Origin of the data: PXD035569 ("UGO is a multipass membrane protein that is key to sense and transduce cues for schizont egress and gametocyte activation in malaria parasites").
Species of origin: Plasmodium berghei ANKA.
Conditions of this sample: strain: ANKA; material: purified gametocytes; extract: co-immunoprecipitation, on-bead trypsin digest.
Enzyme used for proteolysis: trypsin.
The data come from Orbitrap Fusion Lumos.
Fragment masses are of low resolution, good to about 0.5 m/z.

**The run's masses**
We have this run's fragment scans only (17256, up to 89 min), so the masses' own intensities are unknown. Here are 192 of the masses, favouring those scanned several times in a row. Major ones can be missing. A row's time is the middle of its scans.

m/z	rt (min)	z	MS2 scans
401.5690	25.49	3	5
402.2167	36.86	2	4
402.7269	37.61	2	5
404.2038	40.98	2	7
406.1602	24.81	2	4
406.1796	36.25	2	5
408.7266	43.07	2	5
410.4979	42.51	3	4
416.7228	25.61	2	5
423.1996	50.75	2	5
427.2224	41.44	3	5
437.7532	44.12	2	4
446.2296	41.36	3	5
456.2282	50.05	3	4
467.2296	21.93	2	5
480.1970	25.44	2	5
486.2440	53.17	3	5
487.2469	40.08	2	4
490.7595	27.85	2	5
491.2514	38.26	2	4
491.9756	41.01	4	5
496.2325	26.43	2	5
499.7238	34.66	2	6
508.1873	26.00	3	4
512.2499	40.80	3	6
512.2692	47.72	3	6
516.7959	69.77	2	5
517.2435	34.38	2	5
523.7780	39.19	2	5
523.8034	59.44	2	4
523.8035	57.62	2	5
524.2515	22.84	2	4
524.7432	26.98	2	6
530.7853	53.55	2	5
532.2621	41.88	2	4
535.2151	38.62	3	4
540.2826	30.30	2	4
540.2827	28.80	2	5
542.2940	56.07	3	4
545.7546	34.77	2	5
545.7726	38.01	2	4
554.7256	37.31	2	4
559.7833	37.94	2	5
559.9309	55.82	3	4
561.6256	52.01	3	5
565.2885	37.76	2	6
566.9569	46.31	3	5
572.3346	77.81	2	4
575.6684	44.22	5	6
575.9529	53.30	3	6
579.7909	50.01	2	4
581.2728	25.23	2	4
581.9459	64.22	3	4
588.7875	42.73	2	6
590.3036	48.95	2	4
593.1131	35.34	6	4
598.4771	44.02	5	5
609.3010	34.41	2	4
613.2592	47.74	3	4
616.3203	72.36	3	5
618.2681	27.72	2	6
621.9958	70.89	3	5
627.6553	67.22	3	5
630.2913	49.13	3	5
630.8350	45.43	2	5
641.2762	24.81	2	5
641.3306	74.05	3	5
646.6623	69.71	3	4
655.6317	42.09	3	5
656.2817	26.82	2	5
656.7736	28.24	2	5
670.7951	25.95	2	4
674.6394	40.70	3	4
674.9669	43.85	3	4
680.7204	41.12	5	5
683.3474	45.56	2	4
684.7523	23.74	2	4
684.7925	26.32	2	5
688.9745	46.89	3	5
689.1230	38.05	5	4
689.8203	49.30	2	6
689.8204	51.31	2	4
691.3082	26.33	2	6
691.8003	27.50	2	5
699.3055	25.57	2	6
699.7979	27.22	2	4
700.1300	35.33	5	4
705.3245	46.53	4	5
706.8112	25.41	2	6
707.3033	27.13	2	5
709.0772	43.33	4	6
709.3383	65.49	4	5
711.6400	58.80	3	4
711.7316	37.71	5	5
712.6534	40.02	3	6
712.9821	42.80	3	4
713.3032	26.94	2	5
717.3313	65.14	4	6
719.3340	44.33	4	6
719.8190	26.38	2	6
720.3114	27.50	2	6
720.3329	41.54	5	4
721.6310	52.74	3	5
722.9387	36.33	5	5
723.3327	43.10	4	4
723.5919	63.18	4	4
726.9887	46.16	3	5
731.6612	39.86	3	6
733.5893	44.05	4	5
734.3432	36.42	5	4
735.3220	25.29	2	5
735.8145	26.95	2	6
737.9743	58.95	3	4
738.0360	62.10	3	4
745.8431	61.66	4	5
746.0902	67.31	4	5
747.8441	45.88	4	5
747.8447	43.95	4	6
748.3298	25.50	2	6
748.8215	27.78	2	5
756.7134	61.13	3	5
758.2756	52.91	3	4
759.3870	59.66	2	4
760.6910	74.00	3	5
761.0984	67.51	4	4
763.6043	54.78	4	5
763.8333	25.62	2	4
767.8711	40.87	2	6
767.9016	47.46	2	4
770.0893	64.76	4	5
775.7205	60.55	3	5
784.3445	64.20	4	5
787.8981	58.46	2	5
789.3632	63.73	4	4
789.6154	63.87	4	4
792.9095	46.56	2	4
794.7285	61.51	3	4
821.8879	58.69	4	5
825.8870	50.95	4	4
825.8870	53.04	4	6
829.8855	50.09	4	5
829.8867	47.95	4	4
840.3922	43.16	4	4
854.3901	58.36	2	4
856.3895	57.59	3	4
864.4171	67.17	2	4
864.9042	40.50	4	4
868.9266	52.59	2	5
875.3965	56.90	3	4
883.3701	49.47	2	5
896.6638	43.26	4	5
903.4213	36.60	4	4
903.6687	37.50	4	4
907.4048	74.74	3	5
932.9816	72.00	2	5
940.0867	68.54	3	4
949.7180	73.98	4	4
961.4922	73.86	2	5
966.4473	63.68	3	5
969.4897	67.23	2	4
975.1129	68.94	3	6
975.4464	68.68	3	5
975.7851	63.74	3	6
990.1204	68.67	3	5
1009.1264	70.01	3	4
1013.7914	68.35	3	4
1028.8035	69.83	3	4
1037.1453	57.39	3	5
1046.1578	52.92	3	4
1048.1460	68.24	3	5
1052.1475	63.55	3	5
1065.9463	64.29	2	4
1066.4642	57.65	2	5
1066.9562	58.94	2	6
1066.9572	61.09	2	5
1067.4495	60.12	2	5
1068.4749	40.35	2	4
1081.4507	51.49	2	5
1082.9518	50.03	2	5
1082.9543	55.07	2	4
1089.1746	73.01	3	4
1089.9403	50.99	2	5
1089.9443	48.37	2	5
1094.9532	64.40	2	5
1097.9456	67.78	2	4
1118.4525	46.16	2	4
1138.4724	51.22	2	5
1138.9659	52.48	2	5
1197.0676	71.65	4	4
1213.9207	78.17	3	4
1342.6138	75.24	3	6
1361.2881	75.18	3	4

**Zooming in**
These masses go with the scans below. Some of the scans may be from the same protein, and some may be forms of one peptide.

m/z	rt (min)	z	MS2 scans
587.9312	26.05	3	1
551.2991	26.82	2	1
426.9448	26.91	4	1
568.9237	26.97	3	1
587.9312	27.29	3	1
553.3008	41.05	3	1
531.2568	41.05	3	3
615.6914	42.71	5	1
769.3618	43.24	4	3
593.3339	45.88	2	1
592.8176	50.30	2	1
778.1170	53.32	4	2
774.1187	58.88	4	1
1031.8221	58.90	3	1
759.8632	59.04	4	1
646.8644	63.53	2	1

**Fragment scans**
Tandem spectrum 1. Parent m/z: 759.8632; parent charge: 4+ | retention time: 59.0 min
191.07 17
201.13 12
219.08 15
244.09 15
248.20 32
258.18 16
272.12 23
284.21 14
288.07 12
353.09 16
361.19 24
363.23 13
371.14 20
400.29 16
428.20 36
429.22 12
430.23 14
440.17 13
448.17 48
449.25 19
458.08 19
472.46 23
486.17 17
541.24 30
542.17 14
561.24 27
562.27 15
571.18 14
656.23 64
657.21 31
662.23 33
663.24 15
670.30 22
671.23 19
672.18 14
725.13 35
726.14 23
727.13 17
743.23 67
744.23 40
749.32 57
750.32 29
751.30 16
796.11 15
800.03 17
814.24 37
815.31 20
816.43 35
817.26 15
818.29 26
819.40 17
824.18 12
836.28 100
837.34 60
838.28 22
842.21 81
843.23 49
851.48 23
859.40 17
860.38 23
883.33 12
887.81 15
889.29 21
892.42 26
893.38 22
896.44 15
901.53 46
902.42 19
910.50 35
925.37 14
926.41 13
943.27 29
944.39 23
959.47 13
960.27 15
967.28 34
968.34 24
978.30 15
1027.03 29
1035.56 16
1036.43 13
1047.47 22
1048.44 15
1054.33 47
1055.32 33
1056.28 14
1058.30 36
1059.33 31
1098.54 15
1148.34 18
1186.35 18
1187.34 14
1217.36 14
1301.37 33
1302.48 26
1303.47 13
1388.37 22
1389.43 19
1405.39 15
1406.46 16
ID: RDGVLDSVTDQDSKDSTYSMSSTLSLTK
How sure: 0.99
Identified fragments: 248.20 y2, 361.19 y3, 448.17 y4, 561.24 y5, 662.23 y6, 749.32 y7, 836.28 y8, 967.28 y9, 1054.33 y10, 1217.36 y11, 1405.39 y13, 1047.47 y19^2, 272.12 b2, 428.20 b4, 541.24 b5, 656.23 b6, 743.23 b7, 842.21 b8, 943.27 b9, 1058.30 b10, 1186.35 b11, 1301.37 b12, 816.43 b15^2, 910.50 b17^2, 1035.56 b19^2, 818.29 y8-H2O, 725.13 b7-H2O, 925.37 b9-H2O, 244.09 a2, 429.22 b4 isotope, 449.25 y4 isotope, 542.17 b5 isotope, 657.21 b6 isotope, 663.24 y6 isotope, 744.23 b7 isotope, 750.32 y7 isotope, 819.40 y8-H2O isotope, 837.34 y8 isotope, 843.23 b8 isotope, 968.34 y9 isotope, 1055.32 y10 isotope, 1187.34 b11 isotope, 1302.48 b12 isotope, 1406.46 y13 isotope

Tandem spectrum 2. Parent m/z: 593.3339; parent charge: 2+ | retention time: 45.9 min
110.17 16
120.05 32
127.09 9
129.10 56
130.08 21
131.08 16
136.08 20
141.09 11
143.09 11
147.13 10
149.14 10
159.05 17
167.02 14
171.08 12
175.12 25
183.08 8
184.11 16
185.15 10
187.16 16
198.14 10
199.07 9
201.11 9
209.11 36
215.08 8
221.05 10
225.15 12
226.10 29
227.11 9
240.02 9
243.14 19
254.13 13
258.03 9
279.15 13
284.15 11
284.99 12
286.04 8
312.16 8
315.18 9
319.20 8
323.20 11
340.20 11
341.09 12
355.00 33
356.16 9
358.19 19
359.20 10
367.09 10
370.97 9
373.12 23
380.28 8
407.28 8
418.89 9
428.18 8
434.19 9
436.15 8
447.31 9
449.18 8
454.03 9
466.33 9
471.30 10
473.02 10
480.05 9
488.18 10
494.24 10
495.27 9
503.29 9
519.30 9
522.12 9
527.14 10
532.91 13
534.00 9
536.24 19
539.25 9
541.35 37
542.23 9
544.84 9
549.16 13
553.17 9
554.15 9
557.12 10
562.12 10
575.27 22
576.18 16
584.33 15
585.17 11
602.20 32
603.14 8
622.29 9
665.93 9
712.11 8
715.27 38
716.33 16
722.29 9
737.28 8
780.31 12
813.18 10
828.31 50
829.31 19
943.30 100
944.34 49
ID: NKDLINDVVR
How sure: 0.99
Identified fragments: 175.12 y1, 373.12 y3, 488.18 y4, 602.20 y5, 715.27 y6, 828.31 y7, 943.30 y8, 243.14 b2, 813.18 b7, 355.00 y3-H2O, 226.10 b2-NH3, 341.09 b3-NH3, 454.03 b4-NH3, 215.08 a2, 358.19 b3 or y6^2, 356.16 y3-H2O isotope, 603.14 y5 isotope, 716.33 y6 isotope, 829.31 y7 isotope, 944.34 y8 isotope

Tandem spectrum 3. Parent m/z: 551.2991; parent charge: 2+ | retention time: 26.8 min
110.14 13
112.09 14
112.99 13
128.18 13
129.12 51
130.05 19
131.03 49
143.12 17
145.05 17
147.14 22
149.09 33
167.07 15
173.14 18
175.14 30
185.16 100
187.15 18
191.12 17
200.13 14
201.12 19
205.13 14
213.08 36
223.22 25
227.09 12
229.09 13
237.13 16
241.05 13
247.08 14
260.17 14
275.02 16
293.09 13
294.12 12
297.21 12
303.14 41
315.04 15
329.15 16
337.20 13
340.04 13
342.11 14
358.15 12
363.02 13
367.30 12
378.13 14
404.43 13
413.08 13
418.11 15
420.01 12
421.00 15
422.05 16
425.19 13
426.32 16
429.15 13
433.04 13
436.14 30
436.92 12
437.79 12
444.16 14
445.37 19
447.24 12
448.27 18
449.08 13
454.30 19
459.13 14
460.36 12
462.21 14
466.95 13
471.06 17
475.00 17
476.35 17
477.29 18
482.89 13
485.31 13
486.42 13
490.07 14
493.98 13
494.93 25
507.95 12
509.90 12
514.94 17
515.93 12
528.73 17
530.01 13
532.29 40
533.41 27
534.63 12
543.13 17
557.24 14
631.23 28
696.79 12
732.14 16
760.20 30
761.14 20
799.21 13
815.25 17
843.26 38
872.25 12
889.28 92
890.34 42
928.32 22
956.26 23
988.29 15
ID: LVEEVNDKR
How sure: 0.99
Identified fragments: 175.14 y1, 303.14 y2, 418.11 y3, 532.29 y4, 631.23 y5, 760.20 y6, 889.28 y7, 988.29 y8, 213.08 b2, 342.11 b3, 471.06 b4, 799.21 b7, 185.16 a2, 890.34 y7 isotope

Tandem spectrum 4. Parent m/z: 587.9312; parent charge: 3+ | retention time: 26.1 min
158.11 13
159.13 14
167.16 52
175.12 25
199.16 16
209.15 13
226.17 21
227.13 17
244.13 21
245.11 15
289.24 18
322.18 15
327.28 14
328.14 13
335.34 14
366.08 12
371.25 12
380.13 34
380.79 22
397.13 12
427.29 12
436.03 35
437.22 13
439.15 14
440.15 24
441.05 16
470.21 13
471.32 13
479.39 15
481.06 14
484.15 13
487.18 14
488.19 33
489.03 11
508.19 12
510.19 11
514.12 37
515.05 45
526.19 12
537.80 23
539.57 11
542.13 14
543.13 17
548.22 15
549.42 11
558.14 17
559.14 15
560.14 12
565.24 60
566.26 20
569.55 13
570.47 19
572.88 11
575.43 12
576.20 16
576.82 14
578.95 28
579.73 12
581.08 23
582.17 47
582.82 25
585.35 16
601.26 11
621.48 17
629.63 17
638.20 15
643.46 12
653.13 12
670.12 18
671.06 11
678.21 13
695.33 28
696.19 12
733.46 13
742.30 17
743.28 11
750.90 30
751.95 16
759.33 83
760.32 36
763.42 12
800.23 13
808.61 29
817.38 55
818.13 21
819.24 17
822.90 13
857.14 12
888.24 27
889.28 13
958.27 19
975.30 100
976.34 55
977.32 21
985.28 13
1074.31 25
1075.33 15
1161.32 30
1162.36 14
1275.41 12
ID: KDENNSVSEH(+57.02)ENFR
How sure: 0.75
Identified fragments: 175.12 y1, 322.18 y2, 436.03 y3, 565.24 y4, 759.33 y5, 380.13 y5^2, 888.24 y6, 975.30 y7, 488.19 y7^2, 1074.31 y8, 537.80 y8^2, 1161.32 y9, 581.08 y9^2, 1275.41 y10, 638.20 y10^2, 695.33 y11^2, 817.38 y13^2, 487.18 b4, 601.26 b5, 670.12 b6-H2O, 244.13 b2 or b4^2, 582.17 precursor-H2O^3, 437.22 y3 isotope, 566.26 y4 isotope, 760.32 y5 isotope, 889.28 y6 isotope, 976.34 y7 isotope, 1075.33 y8 isotope, 1162.36 y9 isotope

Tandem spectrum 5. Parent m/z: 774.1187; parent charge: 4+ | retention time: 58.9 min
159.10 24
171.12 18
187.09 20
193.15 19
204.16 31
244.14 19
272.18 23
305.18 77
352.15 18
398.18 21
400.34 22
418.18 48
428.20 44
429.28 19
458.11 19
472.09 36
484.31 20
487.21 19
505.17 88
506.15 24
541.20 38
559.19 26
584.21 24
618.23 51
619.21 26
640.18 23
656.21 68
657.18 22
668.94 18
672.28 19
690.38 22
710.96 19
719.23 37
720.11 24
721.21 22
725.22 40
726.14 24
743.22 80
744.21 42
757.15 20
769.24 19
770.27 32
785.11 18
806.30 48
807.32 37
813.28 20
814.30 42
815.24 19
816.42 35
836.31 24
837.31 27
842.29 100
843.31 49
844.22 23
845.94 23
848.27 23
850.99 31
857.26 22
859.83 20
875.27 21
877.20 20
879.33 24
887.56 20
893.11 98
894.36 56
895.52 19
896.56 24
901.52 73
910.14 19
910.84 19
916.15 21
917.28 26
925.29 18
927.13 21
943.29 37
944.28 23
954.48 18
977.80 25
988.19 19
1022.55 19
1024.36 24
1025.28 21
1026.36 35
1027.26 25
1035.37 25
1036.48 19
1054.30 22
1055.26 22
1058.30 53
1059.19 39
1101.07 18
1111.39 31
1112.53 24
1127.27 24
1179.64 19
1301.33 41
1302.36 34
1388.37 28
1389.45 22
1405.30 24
ID: no reliable match

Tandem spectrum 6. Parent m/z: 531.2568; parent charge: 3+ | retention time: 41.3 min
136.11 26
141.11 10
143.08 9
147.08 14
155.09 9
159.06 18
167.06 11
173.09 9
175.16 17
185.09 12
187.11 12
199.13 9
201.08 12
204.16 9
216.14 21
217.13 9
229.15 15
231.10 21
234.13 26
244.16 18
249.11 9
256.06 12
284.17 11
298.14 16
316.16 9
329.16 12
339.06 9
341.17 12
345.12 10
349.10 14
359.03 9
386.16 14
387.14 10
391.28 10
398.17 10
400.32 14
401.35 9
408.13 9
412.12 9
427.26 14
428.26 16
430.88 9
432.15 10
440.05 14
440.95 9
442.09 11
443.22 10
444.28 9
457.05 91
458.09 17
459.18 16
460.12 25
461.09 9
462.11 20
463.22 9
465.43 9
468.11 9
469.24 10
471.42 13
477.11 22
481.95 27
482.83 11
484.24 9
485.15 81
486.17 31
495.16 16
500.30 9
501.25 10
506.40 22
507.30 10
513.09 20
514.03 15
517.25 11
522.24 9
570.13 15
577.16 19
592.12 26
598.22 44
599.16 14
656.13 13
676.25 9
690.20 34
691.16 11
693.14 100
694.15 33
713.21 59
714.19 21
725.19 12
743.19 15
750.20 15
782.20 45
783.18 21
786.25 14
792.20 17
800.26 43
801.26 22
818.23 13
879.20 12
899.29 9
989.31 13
ID: (+57.02)-RDGVLDSVTDQDSK
How sure: 0.65
Next best: RD(+57.02)GVLDSVTDQDSK (0.25)
The peaks do not settle the modification site.
Identified fragments under the best match: 147.08 y1, 349.10 y3, 477.11 y4, 592.12 y5, 693.14 y6, 792.20 y7, 879.20 y8, 440.05 y8^2, 690.20 y13^2, 386.16 b3, 485.15 b4, 598.22 b5, 713.21 b6, 800.26 b7, 899.29 b8, 460.12 y4-NH3, 468.11 b4-NH3, 461.09 y4-NH3 isotope, 486.17 b4 isotope, 599.16 b5 isotope, 694.15 y6 isotope, 714.19 b6 isotope, 801.26 b7 isotope

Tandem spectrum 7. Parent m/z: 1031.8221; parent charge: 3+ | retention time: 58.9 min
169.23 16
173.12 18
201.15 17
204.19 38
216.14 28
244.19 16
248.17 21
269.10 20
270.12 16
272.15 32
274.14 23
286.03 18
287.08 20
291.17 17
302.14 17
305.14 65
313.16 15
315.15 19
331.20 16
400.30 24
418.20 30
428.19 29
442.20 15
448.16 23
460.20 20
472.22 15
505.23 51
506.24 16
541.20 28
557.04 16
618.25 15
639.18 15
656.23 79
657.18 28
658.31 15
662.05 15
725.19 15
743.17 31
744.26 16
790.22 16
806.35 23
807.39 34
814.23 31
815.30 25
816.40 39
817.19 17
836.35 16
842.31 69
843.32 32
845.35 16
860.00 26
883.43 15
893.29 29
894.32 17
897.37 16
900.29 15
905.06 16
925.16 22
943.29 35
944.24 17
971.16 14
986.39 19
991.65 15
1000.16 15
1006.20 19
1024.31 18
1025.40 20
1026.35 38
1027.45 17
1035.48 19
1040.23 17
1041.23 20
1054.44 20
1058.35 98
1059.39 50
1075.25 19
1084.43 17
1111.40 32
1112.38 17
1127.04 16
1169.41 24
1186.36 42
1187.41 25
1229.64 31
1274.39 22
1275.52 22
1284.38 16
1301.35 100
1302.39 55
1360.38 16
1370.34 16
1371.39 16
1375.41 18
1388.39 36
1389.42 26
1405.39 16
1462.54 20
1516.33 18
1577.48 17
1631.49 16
ID: no confident match

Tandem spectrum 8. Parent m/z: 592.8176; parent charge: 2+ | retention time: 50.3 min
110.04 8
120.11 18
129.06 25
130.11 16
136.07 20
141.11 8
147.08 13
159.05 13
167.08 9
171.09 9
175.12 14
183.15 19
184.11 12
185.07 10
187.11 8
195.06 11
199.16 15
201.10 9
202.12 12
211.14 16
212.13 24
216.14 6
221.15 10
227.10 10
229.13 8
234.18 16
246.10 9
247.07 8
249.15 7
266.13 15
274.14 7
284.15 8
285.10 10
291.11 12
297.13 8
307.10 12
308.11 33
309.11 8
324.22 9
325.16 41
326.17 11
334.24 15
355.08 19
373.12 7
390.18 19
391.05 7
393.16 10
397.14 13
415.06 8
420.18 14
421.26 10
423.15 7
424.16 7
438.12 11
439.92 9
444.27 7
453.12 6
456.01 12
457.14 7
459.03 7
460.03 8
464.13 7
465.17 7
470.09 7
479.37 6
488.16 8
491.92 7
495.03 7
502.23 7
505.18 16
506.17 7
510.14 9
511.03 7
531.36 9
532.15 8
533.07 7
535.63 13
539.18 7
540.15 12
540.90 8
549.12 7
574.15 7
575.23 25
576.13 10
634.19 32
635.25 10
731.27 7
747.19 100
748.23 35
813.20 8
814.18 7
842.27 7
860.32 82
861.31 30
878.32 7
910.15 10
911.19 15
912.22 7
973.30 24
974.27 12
ID: NPLILEDNTR
How sure: 0.99
Identified fragments: 175.12 y1, 390.18 y3, 505.18 y4, 634.19 y5, 747.19 y6, 860.32 y7, 973.30 y8, 212.13 b2, 325.16 b3, 438.12 b4, 373.12 y3-NH3, 488.16 y4-NH3, 195.06 b2-NH3, 307.10 b3-H2O, 308.11 b3-NH3, 420.18 b4-H2O, 297.13 a3, 635.25 y5 isotope, 748.23 y6 isotope, 861.31 y7 isotope, 974.27 y8 isotope

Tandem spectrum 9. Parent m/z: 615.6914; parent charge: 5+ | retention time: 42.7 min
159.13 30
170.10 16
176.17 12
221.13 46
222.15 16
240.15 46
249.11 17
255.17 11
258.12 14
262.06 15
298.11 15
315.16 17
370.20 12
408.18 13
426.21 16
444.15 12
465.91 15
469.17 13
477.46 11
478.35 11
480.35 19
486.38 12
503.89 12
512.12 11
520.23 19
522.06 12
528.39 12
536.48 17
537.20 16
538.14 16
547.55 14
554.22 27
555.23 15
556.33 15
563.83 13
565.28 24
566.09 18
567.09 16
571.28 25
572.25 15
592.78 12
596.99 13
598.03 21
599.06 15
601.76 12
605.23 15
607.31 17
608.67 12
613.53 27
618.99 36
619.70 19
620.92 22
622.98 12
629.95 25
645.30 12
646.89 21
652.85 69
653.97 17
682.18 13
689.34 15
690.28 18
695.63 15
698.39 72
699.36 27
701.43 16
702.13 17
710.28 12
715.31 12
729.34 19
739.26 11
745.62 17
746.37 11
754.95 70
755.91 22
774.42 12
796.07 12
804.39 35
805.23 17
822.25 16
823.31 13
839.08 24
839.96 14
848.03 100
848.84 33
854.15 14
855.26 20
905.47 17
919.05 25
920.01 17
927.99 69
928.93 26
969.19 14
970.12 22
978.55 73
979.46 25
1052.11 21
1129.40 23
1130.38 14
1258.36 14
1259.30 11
ID: EKWQQGNTFTC(+57.02)SVLHEGLHNHHTE(+57.02)K
How sure: 0.40
Next best: EKWQQGNTFTC(+57.02)SVLHEGLHNHH(+57.02)TEK (0.20); EKWQQGNTFTC(+57.02)SVLHEGLHNHHTEK(+57.02) (0.10)
The peaks do not settle the modification site.
Identified fragments under the best match: 571.28 y4, 822.25 y6, 1129.40 y9, 698.39 y11^2, 754.95 y12^2, 804.39 y13^2, 848.03 y14^2, 927.99 y15^2, 618.99 y15^3, 978.55 y16^2, 652.85 y16^3, 1052.11 y17^2, 258.12 b2, 444.15 b3, 240.15 b2-H2O, 426.21 b3-H2O, 554.22 b4-H2O or y4-NH3, 159.13 imm W, 1130.38 y9 isotope

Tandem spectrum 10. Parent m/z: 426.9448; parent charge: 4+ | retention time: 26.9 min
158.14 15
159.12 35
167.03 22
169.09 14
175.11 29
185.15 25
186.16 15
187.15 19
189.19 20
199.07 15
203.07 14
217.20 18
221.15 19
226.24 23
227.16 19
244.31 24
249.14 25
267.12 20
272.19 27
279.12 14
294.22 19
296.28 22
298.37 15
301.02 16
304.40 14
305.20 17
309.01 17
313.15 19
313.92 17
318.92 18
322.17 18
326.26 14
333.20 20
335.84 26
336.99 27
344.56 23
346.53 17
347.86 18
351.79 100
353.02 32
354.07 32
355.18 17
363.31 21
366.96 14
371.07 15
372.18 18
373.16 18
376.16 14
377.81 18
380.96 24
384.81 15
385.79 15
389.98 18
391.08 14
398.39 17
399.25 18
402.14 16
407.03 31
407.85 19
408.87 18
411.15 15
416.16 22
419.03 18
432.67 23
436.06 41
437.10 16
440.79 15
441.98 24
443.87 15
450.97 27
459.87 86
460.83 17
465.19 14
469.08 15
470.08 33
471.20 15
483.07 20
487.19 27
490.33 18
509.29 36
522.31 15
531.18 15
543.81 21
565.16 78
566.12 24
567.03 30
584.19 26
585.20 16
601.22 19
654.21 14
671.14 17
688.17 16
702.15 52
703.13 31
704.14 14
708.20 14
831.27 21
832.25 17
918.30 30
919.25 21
ID: KDENNSVSEHENFR
How sure: 0.99
Identified fragments: 175.11 y1, 322.17 y2, 436.06 y3, 565.16 y4, 702.15 y5, 351.79 y5^2, 831.27 y6, 918.30 y7, 459.87 y7^2, 509.29 y8^2, 407.03 y10^3, 373.16 b3, 487.19 b4, 601.22 b5, 688.17 b6, 470.08 b4-NH3, 437.10 y3 isotope, 566.12 y4 isotope, 703.13 y5 isotope, 919.25 y7 isotope

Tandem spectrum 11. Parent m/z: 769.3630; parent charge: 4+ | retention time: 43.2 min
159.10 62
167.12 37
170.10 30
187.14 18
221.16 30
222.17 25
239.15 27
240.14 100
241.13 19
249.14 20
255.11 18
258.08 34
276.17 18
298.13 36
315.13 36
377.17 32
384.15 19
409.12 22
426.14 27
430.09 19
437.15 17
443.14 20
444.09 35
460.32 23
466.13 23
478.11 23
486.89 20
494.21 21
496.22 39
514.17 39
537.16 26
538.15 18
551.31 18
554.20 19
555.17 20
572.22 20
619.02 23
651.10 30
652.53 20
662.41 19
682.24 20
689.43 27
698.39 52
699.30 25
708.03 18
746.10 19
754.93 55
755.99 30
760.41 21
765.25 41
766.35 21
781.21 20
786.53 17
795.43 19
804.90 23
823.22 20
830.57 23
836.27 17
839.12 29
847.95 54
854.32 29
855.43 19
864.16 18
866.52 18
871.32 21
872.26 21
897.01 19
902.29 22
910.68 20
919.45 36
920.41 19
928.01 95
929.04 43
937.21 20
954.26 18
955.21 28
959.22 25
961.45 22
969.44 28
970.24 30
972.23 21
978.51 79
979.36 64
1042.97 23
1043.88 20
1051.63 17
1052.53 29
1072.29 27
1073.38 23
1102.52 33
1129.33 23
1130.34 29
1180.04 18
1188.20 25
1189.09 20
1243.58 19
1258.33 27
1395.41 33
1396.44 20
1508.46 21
ID: EKWQQGNTFTC(+57.02)SVLHEGLH(+57.02)NHHTEK
How sure: 0.25
Next best: EKWQQGNTFTC(+57.02)SVLH(+57.02)EGLHNHHTEK (0.25); EKWQQGNTFTC(+57.02)SVLHE(+57.02)GLHNHHTEK (0.20)
The peaks do not settle the modification site.
Identified fragments under the best match: 276.17 y2, 377.17 y3, 514.17 y4, 651.10 y5, 765.25 y6, 959.22 y7, 1072.29 y8, 1129.33 y9, 1395.41 y11, 698.39 y11^2, 754.93 y12^2, 847.95 y14^2, 928.01 y15^2, 978.51 y16^2, 1102.52 y18^2, 1188.20 y20^2, 258.08 b2, 444.09 b3, 572.22 b4, 871.32 b7, 486.89 b8^2, 426.14 b3-H2O, 554.20 b4-H2O, 555.17 b4-NH3, 682.24 b5-H2O, 854.32 b7-NH3 or b21^3, 159.10 imm W, 766.35 y6 isotope, 1073.38 y8 isotope, 1396.44 y11 isotope

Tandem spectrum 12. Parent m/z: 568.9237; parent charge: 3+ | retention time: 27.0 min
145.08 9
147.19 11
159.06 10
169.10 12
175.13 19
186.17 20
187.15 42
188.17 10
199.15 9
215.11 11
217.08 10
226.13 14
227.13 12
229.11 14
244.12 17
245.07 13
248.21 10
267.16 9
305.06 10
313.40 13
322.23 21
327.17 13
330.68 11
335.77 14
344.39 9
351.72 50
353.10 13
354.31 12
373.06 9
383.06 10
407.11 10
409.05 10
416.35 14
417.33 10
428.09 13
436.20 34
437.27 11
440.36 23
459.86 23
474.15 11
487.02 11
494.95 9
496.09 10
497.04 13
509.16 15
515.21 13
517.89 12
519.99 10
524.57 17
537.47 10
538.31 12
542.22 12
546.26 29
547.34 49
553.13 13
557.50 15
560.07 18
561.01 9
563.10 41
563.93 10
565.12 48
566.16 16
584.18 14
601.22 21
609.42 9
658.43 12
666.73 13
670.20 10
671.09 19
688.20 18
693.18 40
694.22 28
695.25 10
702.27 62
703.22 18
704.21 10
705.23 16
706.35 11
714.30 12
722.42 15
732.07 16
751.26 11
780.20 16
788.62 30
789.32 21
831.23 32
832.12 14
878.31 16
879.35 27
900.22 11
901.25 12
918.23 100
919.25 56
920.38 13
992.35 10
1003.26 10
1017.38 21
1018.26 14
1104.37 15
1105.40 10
Same neutral mass as scan 10, at another charge and at about the same time. The peaks in common include that scan's y3, y4, y5, y5^2, y6, y7, y7^2 and y8^2.
ID: KDENNSVSEHENFR
How sure: 0.99
Identified fragments: 175.13 y1, 322.23 y2, 436.20 y3, 565.12 y4, 702.27 y5, 351.72 y5^2, 831.23 y6, 918.23 y7, 459.86 y7^2, 1017.38 y8, 509.16 y8^2, 1104.37 y9, 666.73 y11^2, 373.06 b3, 187.15 b3^2, 487.02 b4, 601.22 b5, 688.20 b6, 1003.26 b9, 584.18 b5-NH3, 670.20 b6-H2O, 244.12 b2 or b4^2, 563.10 precursor-H2O^3, 437.27 y3 isotope, 566.16 y4 isotope, 703.22 y5 isotope, 832.12 y6 isotope, 919.25 y7 isotope, 1018.26 y8 isotope, 1105.40 y9 isotope

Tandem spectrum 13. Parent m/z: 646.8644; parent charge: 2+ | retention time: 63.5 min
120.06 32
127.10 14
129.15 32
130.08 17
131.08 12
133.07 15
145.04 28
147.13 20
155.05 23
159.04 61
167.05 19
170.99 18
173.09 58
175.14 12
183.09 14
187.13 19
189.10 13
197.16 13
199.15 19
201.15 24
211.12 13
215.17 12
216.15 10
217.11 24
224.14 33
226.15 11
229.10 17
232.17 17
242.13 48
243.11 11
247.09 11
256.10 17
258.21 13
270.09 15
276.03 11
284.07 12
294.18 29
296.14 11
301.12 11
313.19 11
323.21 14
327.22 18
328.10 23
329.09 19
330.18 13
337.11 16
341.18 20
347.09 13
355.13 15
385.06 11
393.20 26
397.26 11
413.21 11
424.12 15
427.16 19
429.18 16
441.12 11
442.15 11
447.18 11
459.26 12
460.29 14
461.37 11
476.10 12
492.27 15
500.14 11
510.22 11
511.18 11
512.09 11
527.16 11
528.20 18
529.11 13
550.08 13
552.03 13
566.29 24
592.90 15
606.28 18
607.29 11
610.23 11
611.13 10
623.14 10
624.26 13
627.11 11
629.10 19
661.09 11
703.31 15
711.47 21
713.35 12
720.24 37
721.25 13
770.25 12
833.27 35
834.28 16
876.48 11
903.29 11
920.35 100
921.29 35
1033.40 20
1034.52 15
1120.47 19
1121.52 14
ID: ATSLSINNVVFK
How sure: 0.99
Identified fragments: 147.13 y1, 294.18 y2, 393.20 y3, 492.27 y4, 606.28 y5, 720.24 y6, 833.27 y7, 920.35 y8, 1033.40 y9, 1120.47 y10, 173.09 b2, 460.29 b5, 129.15 y1-H2O, 276.03 y2-H2O, 155.05 b2-H2O, 242.13 b3-H2O, 355.13 b4-H2O, 442.15 b5-H2O, 145.04 a2, 120.06 imm F, 721.25 y6 isotope, 834.28 y7 isotope, 921.29 y8 isotope, 1034.52 y9 isotope, 1121.52 y10 isotope

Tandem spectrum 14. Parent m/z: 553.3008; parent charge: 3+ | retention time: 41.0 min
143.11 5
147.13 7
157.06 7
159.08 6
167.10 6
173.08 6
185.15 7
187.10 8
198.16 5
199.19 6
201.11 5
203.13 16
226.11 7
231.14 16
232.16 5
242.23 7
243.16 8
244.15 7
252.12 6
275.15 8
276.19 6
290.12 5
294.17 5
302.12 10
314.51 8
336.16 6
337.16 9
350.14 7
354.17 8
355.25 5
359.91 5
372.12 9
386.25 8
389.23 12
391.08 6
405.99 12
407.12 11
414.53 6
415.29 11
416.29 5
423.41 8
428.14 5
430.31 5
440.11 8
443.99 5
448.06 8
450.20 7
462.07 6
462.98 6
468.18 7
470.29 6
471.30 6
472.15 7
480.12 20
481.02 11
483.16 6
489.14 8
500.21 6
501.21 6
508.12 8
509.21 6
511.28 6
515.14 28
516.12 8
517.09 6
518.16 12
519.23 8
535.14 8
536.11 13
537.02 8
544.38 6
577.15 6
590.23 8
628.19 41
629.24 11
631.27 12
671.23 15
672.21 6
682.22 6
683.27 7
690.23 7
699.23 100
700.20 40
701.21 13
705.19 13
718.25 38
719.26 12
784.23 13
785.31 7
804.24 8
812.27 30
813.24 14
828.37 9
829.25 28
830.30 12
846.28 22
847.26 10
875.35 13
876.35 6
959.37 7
ID: RNDELAIQSIENKK
How sure: 0.99
Identified fragments: 275.15 y2, 389.23 y3, 518.16 y4, 631.27 y5, 718.25 y6, 846.28 y7, 959.37 y8, 480.12 y8^2, 515.14 b4, 628.19 b5, 699.23 b6, 812.27 b7, 372.12 y3-NH3, 500.21 y4-H2O, 828.37 y7-H2O, 682.22 b6-NH3, 671.23 a6, 516.12 b4 isotope, 629.24 b5 isotope, 700.20 b6 isotope, 719.26 y6 isotope, 813.24 b7 isotope, 847.26 y7 isotope

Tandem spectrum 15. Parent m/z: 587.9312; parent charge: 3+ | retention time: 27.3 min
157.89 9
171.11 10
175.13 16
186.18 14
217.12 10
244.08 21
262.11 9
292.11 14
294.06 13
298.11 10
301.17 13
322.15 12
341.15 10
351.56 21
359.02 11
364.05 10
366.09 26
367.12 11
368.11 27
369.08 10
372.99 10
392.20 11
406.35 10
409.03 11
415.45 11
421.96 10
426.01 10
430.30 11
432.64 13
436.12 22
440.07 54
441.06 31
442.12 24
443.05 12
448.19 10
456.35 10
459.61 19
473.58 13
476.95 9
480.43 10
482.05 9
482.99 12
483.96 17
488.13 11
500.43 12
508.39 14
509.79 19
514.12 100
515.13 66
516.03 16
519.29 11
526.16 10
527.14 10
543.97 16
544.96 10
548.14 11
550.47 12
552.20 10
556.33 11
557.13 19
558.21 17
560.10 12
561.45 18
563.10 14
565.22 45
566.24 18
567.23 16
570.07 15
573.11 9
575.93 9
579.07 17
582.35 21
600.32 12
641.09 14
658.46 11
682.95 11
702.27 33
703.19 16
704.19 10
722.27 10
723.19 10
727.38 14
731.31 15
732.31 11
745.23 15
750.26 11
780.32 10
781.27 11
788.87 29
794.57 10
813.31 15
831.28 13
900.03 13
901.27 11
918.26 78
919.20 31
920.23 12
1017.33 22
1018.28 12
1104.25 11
Relative to scan 10, this peptide measures about 57.02 Da heavier. The peaks in common include scan 10's y1, y2, y3, y4, y5, y6, y7 and y7^2. Shifted by that mass: that scan's b6 to 745.23.
ID: (+57.02)-KDENNSVSEHENFR
How sure: 0.70
Next best: K(+57.02)DENNSVSEHENFR (0.15)
The peaks do not settle the modification site.
Identified fragments under the best match: 175.13 y1, 322.15 y2, 436.12 y3, 565.22 y4, 702.27 y5, 831.28 y6, 918.26 y7, 459.61 y7^2, 1017.33 y8, 731.31 y12^2, 788.87 y13^2, 745.23 b6, 548.14 y4-NH3, 813.31 y6-H2O, 527.14 b4-NH3, 526.16 b4-H2O or y13^3, 566.24 y4 isotope, 703.19 y5 isotope, 919.20 y7 isotope, 1018.28 y8 isotope

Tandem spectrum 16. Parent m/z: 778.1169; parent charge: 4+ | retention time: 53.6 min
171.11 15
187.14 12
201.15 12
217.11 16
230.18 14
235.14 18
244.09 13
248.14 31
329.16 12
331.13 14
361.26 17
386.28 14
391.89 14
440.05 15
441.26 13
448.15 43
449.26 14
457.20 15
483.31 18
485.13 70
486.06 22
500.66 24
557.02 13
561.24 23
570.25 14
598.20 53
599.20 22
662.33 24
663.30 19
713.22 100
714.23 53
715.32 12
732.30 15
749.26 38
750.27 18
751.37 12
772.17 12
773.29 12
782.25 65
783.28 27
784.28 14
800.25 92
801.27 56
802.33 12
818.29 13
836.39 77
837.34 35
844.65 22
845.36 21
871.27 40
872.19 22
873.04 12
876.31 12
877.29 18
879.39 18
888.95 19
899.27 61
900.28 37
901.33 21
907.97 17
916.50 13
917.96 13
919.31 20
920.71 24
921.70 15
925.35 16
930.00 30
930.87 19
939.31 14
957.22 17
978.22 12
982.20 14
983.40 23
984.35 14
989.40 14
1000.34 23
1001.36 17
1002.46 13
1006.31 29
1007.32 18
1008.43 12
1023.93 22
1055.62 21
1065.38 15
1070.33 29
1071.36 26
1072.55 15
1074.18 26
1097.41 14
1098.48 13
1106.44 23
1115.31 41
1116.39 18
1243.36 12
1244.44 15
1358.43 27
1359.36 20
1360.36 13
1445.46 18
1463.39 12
ID: (+57.02)-RDGVLDSVTDQDSKDSTYSM(+15.99)SSTLSLTK
How sure: 0.40
Next best: RD(+57.02)GVLDSVTDQDSKDSTYSM(+15.99)SSTLSLTK (0.30)
The peaks do not settle the modification site.
Identified fragments under the best match: 248.14 y2, 361.26 y3, 448.15 y4, 561.24 y5, 662.33 y6, 749.26 y7, 836.39 y8, 983.40 y9, 1070.33 y10, 876.31 y16^2, 485.13 b4, 598.20 b5, 713.22 b6, 800.25 b7, 899.27 b8, 1000.34 b9, 500.66 b9^2, 1115.31 b10, 1243.36 b11, 1358.43 b12, 1445.46 b13, 939.31 b17^2, 732.30 y7-NH3, 818.29 y8-H2O, 782.25 b7-H2O, 879.39 b16-H2O^2, 930.00 b17-H2O^2, 570.25 a5, 449.26 y4 isotope, 486.06 b4 isotope, 599.20 b5 isotope, 714.23 b6 isotope, 750.27 y7 isotope, 783.28 b7-H2O isotope, 801.27 b7 isotope, 837.34 y8 isotope, 900.28 b8 isotope, 984.35 y9 isotope, 1001.36 b9 isotope, 1116.39 b10 isotope, 1359.36 b12 isotope

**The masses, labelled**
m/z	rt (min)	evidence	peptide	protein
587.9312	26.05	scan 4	KDENNSVSEH(+57.02)ENFR (uncertain)	Fam-b protein (A0A509AIH7), if the peptide is right
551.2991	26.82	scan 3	LVEEVNDKR	Rhoptry-associated protein 2/3 (A0A509AK46)
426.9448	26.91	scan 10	KDENNSVSEHENFR	Fam-b protein (A0A509AIH7)
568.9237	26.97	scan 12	KDENNSVSEHENFR	Fam-b protein (A0A509AIH7)
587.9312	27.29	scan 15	(+57.02)-KDENNSVSEHENFR (site uncertain)	Fam-b protein (A0A509AIH7)
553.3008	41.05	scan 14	RNDELAIQSIENKK	Fam-b protein (A0A509AIH7)
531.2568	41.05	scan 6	(+57.02)-RDGVLDSVTDQDSK (site uncertain)	-
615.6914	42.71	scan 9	EKWQQGNTFTC(+57.02)SVLHEGLHNHHTE(+57.02)K (only a guess)	-
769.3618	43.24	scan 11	EKWQQGNTFTC(+57.02)SVLHEGLH(+57.02)NHHTEK (only a guess)	-
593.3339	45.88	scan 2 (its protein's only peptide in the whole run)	NKDLINDVVR	60S ribosomal protein L36 (A0A509AK89) (rests on one peptide)
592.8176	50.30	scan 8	NPLILEDNTR	Rhoptry-associated protein 2/3 (A0A509AK46)
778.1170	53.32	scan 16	(+57.02)-RDGVLDSVTDQDSKDSTYSM(+15.99)SSTLSLTK (only a guess)	-
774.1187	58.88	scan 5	not assigned	-
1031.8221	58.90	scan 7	not assigned	-
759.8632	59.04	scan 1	RDGVLDSVTDQDSKDSTYSMSSTLSLTK	-
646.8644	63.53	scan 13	ATSLSINNVVFK	guanylate cyclase (A0A509ALT1)

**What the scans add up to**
- Scans 3 and 8: 2 peptides of Rhoptry-associated protein 2/3 (PBANKA_1101400, A0A509AK46). These scans cover residues 192-200 and 259-268 of its 388 residues.
- Scans 10, 12, 14 and 15: 2 peptides of Fam-b protein (PBANKA_0500600, A0A509AIH7). These scans cover residues 133-146 and 150-163 of its 248 residues. Scan 4 may belong here too.